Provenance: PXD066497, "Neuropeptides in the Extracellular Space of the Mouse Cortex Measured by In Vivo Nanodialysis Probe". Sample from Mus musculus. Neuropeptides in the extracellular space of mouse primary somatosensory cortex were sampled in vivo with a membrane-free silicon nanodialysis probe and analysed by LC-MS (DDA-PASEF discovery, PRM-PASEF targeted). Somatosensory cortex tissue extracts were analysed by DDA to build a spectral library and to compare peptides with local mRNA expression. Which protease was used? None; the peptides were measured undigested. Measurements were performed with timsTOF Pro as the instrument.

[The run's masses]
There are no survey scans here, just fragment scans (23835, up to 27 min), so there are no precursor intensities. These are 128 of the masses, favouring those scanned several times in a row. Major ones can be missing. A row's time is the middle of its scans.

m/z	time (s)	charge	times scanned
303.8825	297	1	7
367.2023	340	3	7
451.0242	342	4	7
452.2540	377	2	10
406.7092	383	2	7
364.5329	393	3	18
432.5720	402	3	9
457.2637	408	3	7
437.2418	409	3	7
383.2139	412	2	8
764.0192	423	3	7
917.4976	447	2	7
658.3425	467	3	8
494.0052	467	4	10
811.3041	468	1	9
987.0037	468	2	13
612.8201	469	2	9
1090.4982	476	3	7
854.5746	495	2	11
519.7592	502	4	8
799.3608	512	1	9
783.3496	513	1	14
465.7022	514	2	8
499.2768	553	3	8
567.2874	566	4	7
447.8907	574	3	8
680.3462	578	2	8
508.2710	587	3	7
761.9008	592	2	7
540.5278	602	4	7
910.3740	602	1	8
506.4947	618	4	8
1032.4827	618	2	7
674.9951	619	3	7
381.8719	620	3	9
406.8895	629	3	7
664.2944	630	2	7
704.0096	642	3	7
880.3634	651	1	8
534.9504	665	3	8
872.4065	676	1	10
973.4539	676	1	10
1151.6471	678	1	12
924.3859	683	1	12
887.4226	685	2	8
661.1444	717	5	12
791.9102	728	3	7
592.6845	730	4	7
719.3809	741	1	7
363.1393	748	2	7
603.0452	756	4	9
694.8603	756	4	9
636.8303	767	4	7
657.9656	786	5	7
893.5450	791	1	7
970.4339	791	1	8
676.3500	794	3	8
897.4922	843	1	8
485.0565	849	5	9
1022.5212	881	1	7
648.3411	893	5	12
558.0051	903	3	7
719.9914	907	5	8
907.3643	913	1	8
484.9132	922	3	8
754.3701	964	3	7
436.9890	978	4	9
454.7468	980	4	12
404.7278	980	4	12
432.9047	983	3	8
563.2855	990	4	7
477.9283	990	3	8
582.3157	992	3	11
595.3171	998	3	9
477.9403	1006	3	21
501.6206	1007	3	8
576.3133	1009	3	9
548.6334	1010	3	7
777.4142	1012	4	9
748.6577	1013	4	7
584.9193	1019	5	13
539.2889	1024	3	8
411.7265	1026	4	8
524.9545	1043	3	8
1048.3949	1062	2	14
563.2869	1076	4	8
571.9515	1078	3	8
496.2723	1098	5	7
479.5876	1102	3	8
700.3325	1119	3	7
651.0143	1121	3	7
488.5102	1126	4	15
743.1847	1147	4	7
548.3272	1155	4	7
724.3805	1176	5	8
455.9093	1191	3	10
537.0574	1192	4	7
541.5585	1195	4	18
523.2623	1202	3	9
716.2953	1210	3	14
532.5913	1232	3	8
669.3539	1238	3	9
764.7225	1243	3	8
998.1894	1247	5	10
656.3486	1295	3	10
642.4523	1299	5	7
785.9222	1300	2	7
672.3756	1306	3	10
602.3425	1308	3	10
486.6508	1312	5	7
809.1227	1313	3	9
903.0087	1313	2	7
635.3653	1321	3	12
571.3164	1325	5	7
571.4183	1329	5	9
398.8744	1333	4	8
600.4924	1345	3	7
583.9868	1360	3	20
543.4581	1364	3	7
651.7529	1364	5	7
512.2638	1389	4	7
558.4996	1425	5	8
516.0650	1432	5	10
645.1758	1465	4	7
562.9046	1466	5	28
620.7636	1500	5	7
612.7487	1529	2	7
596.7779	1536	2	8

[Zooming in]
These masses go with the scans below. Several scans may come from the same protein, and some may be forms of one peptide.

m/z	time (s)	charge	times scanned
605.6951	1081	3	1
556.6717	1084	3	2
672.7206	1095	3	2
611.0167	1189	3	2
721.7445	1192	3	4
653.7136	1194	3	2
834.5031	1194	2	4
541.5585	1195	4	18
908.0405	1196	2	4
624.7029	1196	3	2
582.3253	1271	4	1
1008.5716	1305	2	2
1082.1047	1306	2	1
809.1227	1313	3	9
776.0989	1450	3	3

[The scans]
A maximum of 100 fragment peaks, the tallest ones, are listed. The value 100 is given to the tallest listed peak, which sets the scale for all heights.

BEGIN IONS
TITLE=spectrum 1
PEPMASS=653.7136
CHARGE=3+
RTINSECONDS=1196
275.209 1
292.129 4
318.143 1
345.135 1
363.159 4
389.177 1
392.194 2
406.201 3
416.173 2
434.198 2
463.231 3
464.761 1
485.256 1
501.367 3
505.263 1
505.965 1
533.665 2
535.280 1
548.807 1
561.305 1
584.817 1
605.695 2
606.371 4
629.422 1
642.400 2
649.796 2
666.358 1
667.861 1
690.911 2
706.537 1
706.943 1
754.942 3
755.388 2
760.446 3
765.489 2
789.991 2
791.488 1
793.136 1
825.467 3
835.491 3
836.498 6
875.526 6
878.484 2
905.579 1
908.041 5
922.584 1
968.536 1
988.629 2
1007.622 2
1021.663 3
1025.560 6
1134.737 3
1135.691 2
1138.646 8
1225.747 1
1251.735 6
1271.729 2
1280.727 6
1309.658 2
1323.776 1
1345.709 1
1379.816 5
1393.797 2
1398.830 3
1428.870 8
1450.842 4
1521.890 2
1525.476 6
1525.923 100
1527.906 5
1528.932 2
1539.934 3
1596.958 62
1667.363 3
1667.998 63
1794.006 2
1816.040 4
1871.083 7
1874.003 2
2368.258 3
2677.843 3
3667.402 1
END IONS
Annotation:
- 275.209: y2
- 292.129: b3
- 363.159: b4
- 392.194: int. PFF
- 434.198: b5
- 463.231: int. APFF
- 501.367: y4
- 605.695: y15^3
- 629.422: y5
- 754.942: y12-NH3^2
- 760.446: int. PFFIVR
- 905.579: y7-NH3
- 908.041: y15^2
- 922.584: y7
- 1021.663: y8
- 1134.737: y9
- 1428.870: y11
- 1525.923: y12
- 1596.958: y13
- 1667.998: y14
Rank 1: SGFAAPFFIVRHQLLKK
Reliability: 0.99
Alternative assignments: none
Protein: Cytochrome c oxidase subunit 7C, mitochondrial (Cox7c, P17665)

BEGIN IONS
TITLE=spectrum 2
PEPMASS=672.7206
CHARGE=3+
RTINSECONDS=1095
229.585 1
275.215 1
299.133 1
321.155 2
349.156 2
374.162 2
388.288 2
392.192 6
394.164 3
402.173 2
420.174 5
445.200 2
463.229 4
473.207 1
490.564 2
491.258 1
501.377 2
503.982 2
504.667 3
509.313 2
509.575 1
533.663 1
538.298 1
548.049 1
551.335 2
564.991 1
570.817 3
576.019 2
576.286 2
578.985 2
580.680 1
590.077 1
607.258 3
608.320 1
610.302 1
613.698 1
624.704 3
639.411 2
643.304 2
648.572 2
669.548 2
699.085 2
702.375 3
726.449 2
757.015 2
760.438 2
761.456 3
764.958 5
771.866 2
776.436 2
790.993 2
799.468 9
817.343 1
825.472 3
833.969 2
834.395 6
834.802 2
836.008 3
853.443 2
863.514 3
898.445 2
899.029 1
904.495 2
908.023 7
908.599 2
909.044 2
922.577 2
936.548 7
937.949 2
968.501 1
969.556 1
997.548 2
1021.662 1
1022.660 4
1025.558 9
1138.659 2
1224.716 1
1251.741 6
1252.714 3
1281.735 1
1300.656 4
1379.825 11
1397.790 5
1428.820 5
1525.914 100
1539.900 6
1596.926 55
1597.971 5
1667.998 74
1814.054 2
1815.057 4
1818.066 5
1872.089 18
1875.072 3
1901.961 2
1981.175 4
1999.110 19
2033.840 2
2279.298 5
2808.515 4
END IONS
Compared with scan 1, this peptide measures about 57.02 Da heavier. The peaks in common include scan 1's y4, y7, y8, y12, y14 and y15^2. Moved by the same mass, divided by the ion's charge: that scan's b3 to 349.156 (b4 here), y15^3 to 624.704 (y16^3 here).
Annotation:
- 321.155: a4
- 349.156: b4
- 388.288: y3
- 392.192: int. PFF
- 402.173: b5-H2O
- 463.229: int. APFF
- 473.207: b6-H2O
- 501.377: y4
- 624.704: y16^3
- 908.023: y15^2
- 922.577: y7
- 936.548: y16^2
- 1021.662: y8
- 1525.914: y12
- 1667.998: y14
- 1815.057: y15
- 1872.089: y16
Rank 1: GSGFAAPFFIVRHQLLKK
Reliability: 0.90
Alternative assignments: none
Protein: Cytochrome c oxidase subunit 7C, mitochondrial (Cox7c, P17665)

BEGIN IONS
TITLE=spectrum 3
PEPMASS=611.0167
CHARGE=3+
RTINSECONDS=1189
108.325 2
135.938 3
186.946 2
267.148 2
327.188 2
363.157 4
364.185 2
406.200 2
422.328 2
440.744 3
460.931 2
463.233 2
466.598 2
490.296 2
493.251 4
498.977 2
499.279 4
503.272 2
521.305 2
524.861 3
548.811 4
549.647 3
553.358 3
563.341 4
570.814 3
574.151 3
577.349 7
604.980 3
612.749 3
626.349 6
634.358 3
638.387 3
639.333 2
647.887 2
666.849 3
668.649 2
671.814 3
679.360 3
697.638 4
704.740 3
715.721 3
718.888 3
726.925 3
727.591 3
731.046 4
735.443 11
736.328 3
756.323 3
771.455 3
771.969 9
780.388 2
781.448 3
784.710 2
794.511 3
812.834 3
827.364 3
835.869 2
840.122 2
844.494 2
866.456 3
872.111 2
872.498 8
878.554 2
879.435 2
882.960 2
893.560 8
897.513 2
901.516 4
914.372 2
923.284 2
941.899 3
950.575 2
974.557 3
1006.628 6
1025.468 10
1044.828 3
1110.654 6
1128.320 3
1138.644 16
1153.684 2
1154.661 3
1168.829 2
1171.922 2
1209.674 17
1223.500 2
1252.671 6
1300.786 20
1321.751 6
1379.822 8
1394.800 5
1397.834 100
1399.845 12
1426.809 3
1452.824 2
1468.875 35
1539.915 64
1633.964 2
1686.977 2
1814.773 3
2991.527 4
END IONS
Relative to scan 1, the neutral mass is about 128.09 Da lighter. Shifted by that mass: scan 1's y7 to 794.511 (y6 here), y8 to 893.560 (y7 here), y11 to 1300.786 (y10 here), y12 to 1397.834 (y11 here), y13 to 1468.875 (y12 here).
Annotation:
- 463.233: int. APFF
- 638.387: y5
- 794.511: y6
- 872.498: y15^2
- 893.560: y7
- 1300.786: y10
- 1397.834: y11
- 1468.875: y12
- 1539.915: y13
- 1686.977: y14
Rank 1: SGFAAPFFIVRHQLLK
Reliability: 0.99
Alternative assignments: none
Protein: Cytochrome c oxidase subunit 7C, mitochondrial (Cox7c, P17665)

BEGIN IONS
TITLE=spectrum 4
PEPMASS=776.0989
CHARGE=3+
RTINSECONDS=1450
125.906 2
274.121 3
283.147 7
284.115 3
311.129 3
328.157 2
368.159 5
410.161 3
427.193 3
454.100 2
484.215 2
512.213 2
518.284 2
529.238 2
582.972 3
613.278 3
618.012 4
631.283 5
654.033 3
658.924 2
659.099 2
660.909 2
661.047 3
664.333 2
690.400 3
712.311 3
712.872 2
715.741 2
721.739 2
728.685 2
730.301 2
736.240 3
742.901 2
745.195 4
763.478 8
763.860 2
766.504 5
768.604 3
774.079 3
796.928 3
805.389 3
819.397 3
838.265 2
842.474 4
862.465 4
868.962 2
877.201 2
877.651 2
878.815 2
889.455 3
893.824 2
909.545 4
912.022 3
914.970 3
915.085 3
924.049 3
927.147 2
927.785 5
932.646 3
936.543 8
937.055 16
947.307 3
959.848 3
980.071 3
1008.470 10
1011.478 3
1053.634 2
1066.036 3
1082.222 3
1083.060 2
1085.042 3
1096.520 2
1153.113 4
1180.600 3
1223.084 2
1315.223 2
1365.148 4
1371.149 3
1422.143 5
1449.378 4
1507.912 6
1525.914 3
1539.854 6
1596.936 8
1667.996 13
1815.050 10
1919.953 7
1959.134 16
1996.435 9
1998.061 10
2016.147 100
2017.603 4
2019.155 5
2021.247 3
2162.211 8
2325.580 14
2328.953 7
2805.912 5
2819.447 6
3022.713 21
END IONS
Relative to scan 2, this peptide measures about 310.13 Da heavier. Shared peaks include scan 2's y12, y14, y15 and y16^2.
Annotation:
- 283.147: a2
- 368.159: b3
- 484.215: a5
- 512.213: b5
- 712.311: b7-H2O
- 721.739: y19^3
- 763.478: y12^2
- 766.504: y6
- 936.543: y16^2
- 980.071: y17^2
- 1525.914: y12
- 1667.996: y14
- 1815.050: y15
- 1959.134: y17
- 2016.147: y18
- 2162.211: b19-H2O
Rank 1: YFGSGFAAPFFIVRHQLLKK
Reliability: 0.90
Alternative assignments: none
Protein: Cytochrome c oxidase subunit 7C, mitochondrial (Cox7c, P17665)

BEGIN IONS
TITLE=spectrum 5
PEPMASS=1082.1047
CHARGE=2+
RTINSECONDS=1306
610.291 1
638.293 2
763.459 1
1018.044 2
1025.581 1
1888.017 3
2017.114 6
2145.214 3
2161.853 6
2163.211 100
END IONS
Annotation:
- 638.293: b7
- 763.459: y12^2
- 2017.114: b18
- 2163.211: p
Rank 1: FGSGFAAPFFIVRHQLLKK
Reliability: 0.60
Alternative assignments: none
Protein: Cytochrome c oxidase subunit 7C, mitochondrial (Cox7c, P17665), if the peptide is right

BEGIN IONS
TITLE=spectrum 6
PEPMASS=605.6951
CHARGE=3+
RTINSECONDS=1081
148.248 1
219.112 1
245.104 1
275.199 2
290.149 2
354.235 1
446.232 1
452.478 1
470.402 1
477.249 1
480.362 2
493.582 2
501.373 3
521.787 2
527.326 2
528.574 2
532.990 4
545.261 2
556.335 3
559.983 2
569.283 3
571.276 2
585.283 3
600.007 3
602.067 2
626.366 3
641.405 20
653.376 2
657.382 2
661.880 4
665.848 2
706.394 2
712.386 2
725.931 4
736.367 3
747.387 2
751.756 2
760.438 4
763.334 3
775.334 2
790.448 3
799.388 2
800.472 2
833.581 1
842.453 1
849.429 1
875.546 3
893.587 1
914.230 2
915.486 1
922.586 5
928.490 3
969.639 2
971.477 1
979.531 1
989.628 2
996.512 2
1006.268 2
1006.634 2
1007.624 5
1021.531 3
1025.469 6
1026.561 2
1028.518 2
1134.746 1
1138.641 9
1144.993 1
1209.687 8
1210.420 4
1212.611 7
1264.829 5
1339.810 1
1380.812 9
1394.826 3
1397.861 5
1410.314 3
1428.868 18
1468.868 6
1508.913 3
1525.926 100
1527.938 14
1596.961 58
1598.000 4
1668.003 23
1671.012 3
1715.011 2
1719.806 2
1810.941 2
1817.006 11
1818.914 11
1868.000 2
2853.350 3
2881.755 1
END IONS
Against scan 1, this peptide measures about 144.06 Da lighter. Recurring here: that scan's y4, y7, y9, y11, y12, y13 and y14. Moved by the same mass: that scan's b5 to 290.149 (b3 here).
Annotation:
- 219.112: b2
- 290.149: b3
- 501.373: y4
- 532.990: y13^3
- 641.405: y10^2
- 922.586: y7
- 1134.746: y9
- 1428.868: y11
- 1508.913: y12-NH3
- 1525.926: y12
- 1596.961: y13
- 1668.003: y14
Rank 1: FAAPFFIVRHQLLKK
Reliability: 0.99
Alternative assignments: none
Protein: Cytochrome c oxidase subunit 7C, mitochondrial (Cox7c, P17665)

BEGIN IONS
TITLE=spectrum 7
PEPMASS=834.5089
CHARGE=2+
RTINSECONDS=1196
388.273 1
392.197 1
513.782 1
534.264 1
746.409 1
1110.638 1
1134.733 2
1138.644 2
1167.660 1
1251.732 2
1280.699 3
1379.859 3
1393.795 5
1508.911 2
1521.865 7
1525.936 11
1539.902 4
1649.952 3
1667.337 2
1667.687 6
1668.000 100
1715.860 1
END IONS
Annotation:
- 534.264: b5
- 746.409: b7
- 1134.733: y9
- 1167.660: b10
- 1280.699: b11
- 1393.795: b12
- 1508.911: y12-NH3
- 1521.865: b13
- 1525.936: y12
- 1668.000: p
Rank 1: AAPFFIVRHQLLKK
Reliability: 0.90
Alternative assignments: none
Protein: Cytochrome c oxidase subunit 7C, mitochondrial (Cox7c, P17665)

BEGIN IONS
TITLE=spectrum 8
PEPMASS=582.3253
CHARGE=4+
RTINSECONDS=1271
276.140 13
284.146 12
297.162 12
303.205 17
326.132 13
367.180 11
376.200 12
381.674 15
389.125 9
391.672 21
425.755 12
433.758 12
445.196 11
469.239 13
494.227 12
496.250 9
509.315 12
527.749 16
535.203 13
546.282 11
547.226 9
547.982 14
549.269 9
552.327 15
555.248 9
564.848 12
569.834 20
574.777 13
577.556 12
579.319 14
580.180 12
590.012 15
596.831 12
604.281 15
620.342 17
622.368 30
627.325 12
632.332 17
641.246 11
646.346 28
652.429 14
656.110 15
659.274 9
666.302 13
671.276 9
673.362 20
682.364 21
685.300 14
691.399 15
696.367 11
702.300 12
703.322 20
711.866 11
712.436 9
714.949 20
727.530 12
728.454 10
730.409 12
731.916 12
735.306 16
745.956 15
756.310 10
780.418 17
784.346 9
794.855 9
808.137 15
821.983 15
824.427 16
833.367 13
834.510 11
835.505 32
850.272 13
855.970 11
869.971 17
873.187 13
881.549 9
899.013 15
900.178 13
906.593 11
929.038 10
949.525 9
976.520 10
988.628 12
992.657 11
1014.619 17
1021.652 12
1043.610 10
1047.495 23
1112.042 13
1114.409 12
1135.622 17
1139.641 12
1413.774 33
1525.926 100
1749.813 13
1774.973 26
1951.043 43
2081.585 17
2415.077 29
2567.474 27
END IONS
Compared with scan 2, the neutral mass is about 310.13 Da heavier. The peaks in common include that scan's y8 and y12. Shifted by that mass: that scan's b4 to 659.274 (b6 here).
Annotation:
- 509.315: y12^3
- 659.274: b6
- 714.949: y11^2
- 834.510: y14^2
- 1021.652: y8
- 1525.926: y12
Rank 1: YFGSGFAAPFFIVRHQLLKK
Reliability: 0.60
Alternative assignments: none
Protein: Cytochrome c oxidase subunit 7C, mitochondrial (Cox7c, P17665), if the peptide is right

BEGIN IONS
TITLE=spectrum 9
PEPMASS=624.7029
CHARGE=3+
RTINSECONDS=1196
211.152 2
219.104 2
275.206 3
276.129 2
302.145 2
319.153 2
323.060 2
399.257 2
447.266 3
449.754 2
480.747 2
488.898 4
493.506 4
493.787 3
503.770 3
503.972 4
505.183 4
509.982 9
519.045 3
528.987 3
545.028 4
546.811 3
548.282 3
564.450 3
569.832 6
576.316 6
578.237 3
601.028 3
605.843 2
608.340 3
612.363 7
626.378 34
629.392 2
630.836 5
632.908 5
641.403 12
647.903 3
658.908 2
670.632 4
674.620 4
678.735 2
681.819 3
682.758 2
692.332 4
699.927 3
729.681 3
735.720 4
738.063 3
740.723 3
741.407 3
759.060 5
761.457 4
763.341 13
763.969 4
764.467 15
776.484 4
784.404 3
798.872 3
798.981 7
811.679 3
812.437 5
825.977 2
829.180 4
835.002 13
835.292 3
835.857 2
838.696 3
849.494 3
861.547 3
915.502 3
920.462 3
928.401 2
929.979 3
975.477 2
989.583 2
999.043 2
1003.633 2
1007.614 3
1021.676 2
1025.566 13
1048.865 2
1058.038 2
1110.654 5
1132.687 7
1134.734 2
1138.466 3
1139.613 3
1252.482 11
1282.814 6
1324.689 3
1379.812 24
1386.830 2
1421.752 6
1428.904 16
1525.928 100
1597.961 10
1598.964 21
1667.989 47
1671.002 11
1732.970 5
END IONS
Compared with scan 6, the neutral mass is about 57.02 Da heavier. Shared peaks include that scan's y9, y10^2, y12 and y14. Moved by the same mass: scan 6's b2 to 276.129 (b3 here).
Annotation:
- 275.206: y2
- 276.129: b3
- 632.908: y10-NH3^2
- 641.403: y10^2
- 798.981: y13^2
- 825.977: y14-NH3^2
- 1021.676: y8
- 1134.734: y9
- 1428.904: y11
- 1525.928: y12
- 1667.989: y14
Rank 1: GFAAPFFIVRHQLLKK
Reliability: 0.99
Alternative assignments: none
Protein: Cytochrome c oxidase subunit 7C, mitochondrial (Cox7c, P17665)

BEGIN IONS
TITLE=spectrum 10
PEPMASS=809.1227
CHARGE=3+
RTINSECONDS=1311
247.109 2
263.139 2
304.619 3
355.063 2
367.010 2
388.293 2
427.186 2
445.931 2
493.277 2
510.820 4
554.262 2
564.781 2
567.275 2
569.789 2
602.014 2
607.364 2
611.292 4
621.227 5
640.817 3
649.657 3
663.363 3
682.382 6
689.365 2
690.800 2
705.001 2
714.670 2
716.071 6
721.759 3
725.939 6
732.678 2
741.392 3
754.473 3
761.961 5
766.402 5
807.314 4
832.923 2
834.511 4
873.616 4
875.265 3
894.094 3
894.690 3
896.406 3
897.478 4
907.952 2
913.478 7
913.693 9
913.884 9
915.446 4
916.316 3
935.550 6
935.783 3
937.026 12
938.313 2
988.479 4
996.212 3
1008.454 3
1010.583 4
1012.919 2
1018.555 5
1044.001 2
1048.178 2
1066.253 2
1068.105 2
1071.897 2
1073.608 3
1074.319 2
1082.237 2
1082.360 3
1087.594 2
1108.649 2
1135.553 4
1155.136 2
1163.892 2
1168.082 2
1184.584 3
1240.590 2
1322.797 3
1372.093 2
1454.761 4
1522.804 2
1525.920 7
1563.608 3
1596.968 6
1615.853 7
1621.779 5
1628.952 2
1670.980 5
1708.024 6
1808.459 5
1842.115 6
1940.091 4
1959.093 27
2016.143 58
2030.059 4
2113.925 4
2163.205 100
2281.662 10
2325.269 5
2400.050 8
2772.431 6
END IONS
Compared with scan 4, this peptide measures about 99.07 Da heavier. Shared peaks include that scan's y12 and y18. Moved by the same mass: scan 4's b5 to 611.292 (b6 here).
Annotation:
- 263.139: b2
- 388.293: y3
- 554.262: b5
- 611.292: b6
- 834.511: y14^2
- 1073.608: y19-NH3^2
- 1155.136: y20-NH3^2
- 1525.920: y12
- 1596.968: y13
- 2016.143: y18
- 2163.205: y19
Rank 1: VYFGSGFAAPFFIVRHQLLKK
Reliability: 0.90
Alternative assignments: none
Protein: Cytochrome c oxidase subunit 7C, mitochondrial (Cox7c, P17665)

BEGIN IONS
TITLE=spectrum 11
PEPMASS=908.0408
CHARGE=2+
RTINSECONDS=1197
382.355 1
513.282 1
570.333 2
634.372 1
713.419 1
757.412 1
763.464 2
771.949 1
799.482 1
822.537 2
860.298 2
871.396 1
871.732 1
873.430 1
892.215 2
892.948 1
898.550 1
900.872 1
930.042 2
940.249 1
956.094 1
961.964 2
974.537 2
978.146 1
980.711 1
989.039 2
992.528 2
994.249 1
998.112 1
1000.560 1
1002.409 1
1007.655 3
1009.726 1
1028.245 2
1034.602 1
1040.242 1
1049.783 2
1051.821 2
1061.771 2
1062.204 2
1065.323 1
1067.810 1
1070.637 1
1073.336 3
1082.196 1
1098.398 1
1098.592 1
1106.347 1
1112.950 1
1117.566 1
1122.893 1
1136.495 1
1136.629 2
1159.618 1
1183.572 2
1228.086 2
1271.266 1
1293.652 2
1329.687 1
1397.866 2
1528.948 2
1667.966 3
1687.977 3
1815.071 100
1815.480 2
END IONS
Annotation:
- 763.464: y12^2
- 1815.071: p
Rank 1: FAAPFFIVRHQLLKK
Reliability: 0.60
Alternative assignments: none
Protein: Cytochrome c oxidase subunit 7C, mitochondrial (Cox7c, P17665), if the peptide is right

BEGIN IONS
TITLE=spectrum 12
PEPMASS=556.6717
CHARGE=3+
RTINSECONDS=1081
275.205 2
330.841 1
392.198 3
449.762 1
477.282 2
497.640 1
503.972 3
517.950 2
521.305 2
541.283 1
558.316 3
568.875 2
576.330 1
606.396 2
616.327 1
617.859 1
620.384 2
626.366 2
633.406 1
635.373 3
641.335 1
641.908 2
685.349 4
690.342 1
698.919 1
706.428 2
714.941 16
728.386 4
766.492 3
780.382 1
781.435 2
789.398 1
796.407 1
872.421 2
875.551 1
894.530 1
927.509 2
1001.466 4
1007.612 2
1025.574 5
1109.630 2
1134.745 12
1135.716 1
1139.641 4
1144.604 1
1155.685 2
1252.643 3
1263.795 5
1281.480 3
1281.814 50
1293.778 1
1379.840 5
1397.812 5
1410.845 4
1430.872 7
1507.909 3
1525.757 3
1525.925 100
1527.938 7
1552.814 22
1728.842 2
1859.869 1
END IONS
Relative to scan 6, the neutral mass is about 147.07 Da lighter. Shared peaks include that scan's y9 and y12. Moved by the same mass: that scan's y11 to 1281.814 (y10 here).
Annotation:
- 275.205: y2
- 392.198: int. PFF
- 706.428: y11-NH3^2
- 714.941: y11^2
- 766.492: y6
- 1134.745: y9
- 1281.814: y10
- 1525.925: y12
Rank 1: AAPFFIVRHQLLKK
Reliability: 0.90
Alternative assignments: none
Protein: Cytochrome c oxidase subunit 7C, mitochondrial (Cox7c, P17665)

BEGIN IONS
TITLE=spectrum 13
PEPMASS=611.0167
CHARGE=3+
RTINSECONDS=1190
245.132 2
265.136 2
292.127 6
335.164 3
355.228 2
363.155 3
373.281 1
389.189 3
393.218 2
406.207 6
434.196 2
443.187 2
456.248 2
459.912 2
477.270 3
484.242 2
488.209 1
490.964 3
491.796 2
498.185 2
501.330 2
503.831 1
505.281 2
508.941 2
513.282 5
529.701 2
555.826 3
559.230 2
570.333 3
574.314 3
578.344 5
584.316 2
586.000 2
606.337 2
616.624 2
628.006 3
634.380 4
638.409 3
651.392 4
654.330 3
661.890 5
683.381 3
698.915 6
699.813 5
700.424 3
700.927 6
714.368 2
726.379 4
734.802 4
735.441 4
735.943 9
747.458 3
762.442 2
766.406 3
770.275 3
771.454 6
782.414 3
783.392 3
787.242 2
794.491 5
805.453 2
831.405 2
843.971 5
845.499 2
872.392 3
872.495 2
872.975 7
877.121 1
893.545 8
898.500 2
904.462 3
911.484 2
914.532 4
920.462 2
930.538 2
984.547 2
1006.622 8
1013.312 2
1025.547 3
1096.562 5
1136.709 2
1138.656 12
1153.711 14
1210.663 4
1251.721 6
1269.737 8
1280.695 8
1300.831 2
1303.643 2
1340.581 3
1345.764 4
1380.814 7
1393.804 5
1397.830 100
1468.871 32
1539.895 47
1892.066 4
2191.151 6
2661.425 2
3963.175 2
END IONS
Same precursor as scan 3 and at about the same time. Recurring here: that scan's y7, y11, y12, y13 and y15^2.
Annotation:
- 292.127: b3
- 355.228: int. QLL
- 373.281: y3
- 406.207: a5
- 434.196: b5
- 501.330: y4
- 503.831: y8^2
- 638.409: y5
- 794.491: y6
- 872.495: y15^2
- 893.545: y7
- 920.462: b9-H2O
- 1136.709: y9-NH3
- 1153.711: y9
- 1380.814: y11-NH3
- 1397.830: y11
- 1468.871: y12
- 1539.895: y13
Rank 1: SGFAAPFFIVRHQLLK
Reliability: 0.99
Alternative assignments: none
Protein: Cytochrome c oxidase subunit 7C, mitochondrial (Cox7c, P17665)

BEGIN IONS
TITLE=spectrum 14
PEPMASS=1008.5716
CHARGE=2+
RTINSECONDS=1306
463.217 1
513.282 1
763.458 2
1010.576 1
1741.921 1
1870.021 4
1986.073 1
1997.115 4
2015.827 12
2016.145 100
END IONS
Annotation:
- 763.458: y12^2
- 1741.921: b16
- 1870.021: b17
- 2016.145: p
Rank 1: GSGFAAPFFIVRHQLLKK
Reliability: 0.60
Alternative assignments: none
Protein: Cytochrome c oxidase subunit 7C, mitochondrial (Cox7c, P17665), if the peptide is right

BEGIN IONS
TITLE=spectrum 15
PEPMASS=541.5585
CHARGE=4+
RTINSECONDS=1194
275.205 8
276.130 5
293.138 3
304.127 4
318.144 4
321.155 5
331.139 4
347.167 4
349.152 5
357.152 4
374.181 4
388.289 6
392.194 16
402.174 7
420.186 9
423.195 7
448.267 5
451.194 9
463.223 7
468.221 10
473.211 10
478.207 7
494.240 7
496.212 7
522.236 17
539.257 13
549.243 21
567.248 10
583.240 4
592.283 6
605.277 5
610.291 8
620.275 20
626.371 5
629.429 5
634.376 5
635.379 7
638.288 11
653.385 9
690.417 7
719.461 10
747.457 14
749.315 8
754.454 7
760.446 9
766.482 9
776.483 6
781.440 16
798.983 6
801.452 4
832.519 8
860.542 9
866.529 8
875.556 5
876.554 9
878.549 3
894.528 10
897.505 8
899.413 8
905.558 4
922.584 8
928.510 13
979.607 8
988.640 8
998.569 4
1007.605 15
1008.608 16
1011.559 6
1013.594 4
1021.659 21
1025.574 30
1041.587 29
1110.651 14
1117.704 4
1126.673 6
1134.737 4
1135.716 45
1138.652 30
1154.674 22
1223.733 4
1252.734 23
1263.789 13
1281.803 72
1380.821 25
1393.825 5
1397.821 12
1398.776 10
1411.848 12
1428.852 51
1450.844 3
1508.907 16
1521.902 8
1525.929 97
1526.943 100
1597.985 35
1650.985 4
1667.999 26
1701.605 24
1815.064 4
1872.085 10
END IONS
Relative to scan 2, the neutral mass is about 147.06 Da heavier. Shared peaks include scan 2's y3, y7, y8, y12, y14, y15 and y16. Shifted by that mass: that scan's b4 to 496.212 (b5 here).
Annotation:
- 275.205: y2
- 276.130: int. GFA
- 321.155: a4
- 331.139: b4-H2O
- 347.167: int. GFAA
- 349.152: b4
- 388.289: y3
- 392.194: int. PFF
- 468.221: a5
- 478.207: b5-H2O
- 496.212: b5
- 539.257: a6
- 549.243: b6-H2O
- 567.248: b6
- 610.291: a7
- 620.275: b7-H2O
- 629.429: y5
- 638.288: b7
- 760.446: int. PFFIVR
- 766.482: y6
- 798.983: y13^2
- 905.558: y7-NH3
- 922.584: y7
- 1021.659: y8
- 1117.704: y9-NH3
- 1134.737: y9
- 1281.803: y10
- 1411.848: y11-NH3
- 1508.907: y12-NH3
- 1525.929: y12
- 1526.943: y12 isotope
- 1650.985: y14-NH3
- 1667.999: y14
- 1815.064: y15
- 1872.085: y16
Rank 1: FGSGFAAPFFIVRHQLLKK
Reliability: 0.99
Alternative assignments: none
Protein: Cytochrome c oxidase subunit 7C, mitochondrial (Cox7c, P17665)

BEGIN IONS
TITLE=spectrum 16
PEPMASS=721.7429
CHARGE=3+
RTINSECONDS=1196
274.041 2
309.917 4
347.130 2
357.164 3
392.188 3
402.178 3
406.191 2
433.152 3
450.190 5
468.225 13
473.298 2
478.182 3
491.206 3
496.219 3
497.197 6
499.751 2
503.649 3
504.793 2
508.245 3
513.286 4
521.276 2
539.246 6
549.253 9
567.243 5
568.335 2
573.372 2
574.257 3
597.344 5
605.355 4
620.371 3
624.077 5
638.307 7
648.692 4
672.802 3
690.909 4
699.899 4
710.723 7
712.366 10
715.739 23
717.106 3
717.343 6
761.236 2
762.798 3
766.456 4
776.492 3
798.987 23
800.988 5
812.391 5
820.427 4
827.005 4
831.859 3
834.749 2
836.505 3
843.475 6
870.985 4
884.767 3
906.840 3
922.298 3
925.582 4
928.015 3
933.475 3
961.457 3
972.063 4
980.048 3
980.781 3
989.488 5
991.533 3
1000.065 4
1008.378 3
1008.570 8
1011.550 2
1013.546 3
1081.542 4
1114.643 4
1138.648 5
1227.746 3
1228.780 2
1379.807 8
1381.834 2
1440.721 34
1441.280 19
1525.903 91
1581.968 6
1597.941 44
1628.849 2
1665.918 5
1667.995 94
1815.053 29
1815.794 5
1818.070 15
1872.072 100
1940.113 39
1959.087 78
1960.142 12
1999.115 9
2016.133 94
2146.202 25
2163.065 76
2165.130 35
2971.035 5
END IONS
The same neutral mass as scan 15, at another charge and at about the same time. Shared peaks include scan 15's b5, b6, y12, y13^2, y14, y15 and y16.
Annotation:
- 496.219: b5
- 549.253: b6-H2O
- 567.243: b6
- 715.739: p-H2O^3
- 717.343: b8-H2O
- 798.987: y13^2
- 928.015: y16-NH3^2
- 980.048: y17^2
- 1000.065: b18-H2O^2
- 1008.570: y18^2
- 1525.903: y12
- 1667.995: y14
- 1815.053: y15
- 1872.072: y16
- 1959.087: y17
- 1999.115: b18-H2O
- 2016.133: y18
Rank 1: FGSGFAAPFFIVRHQLLKK
Reliability: 0.90
Alternative assignments: none
Protein: Cytochrome c oxidase subunit 7C, mitochondrial (Cox7c, P17665)

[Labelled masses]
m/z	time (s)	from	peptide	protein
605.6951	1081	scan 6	FAAPFFIVRHQLLKK	Cox7c
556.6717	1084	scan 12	AAPFFIVRHQLLKK	Cox7c
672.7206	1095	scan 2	GSGFAAPFFIVRHQLLKK	Cox7c
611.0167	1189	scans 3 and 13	SGFAAPFFIVRHQLLK	Cox7c
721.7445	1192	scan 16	FGSGFAAPFFIVRHQLLKK	Cox7c
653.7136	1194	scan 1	SGFAAPFFIVRHQLLKK	Cox7c
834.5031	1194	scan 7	AAPFFIVRHQLLKK	Cox7c
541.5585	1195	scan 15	FGSGFAAPFFIVRHQLLKK	Cox7c
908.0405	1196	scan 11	FAAPFFIVRHQLLKK (uncertain)	Cox7c, if the peptide is right
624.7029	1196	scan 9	GFAAPFFIVRHQLLKK	Cox7c
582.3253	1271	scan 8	YFGSGFAAPFFIVRHQLLKK (uncertain)	Cox7c, if the peptide is right
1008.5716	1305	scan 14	GSGFAAPFFIVRHQLLKK (uncertain)	Cox7c, if the peptide is right
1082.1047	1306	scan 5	FGSGFAAPFFIVRHQLLKK (uncertain)	Cox7c, if the peptide is right
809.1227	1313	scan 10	VYFGSGFAAPFFIVRHQLLKK	Cox7c
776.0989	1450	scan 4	YFGSGFAAPFFIVRHQLLKK	Cox7c

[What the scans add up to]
- Scans 1, 2, 3, 4, 6, 7, 9, 10, 12, 13, 15 and 16: 9 peptides of Cytochrome c oxidase subunit 7C, mitochondrial (Cox7c, P17665). These scans cover residues 43-63 of its 63 residues. Scans 5, 8, 11 and 14 may belong here too.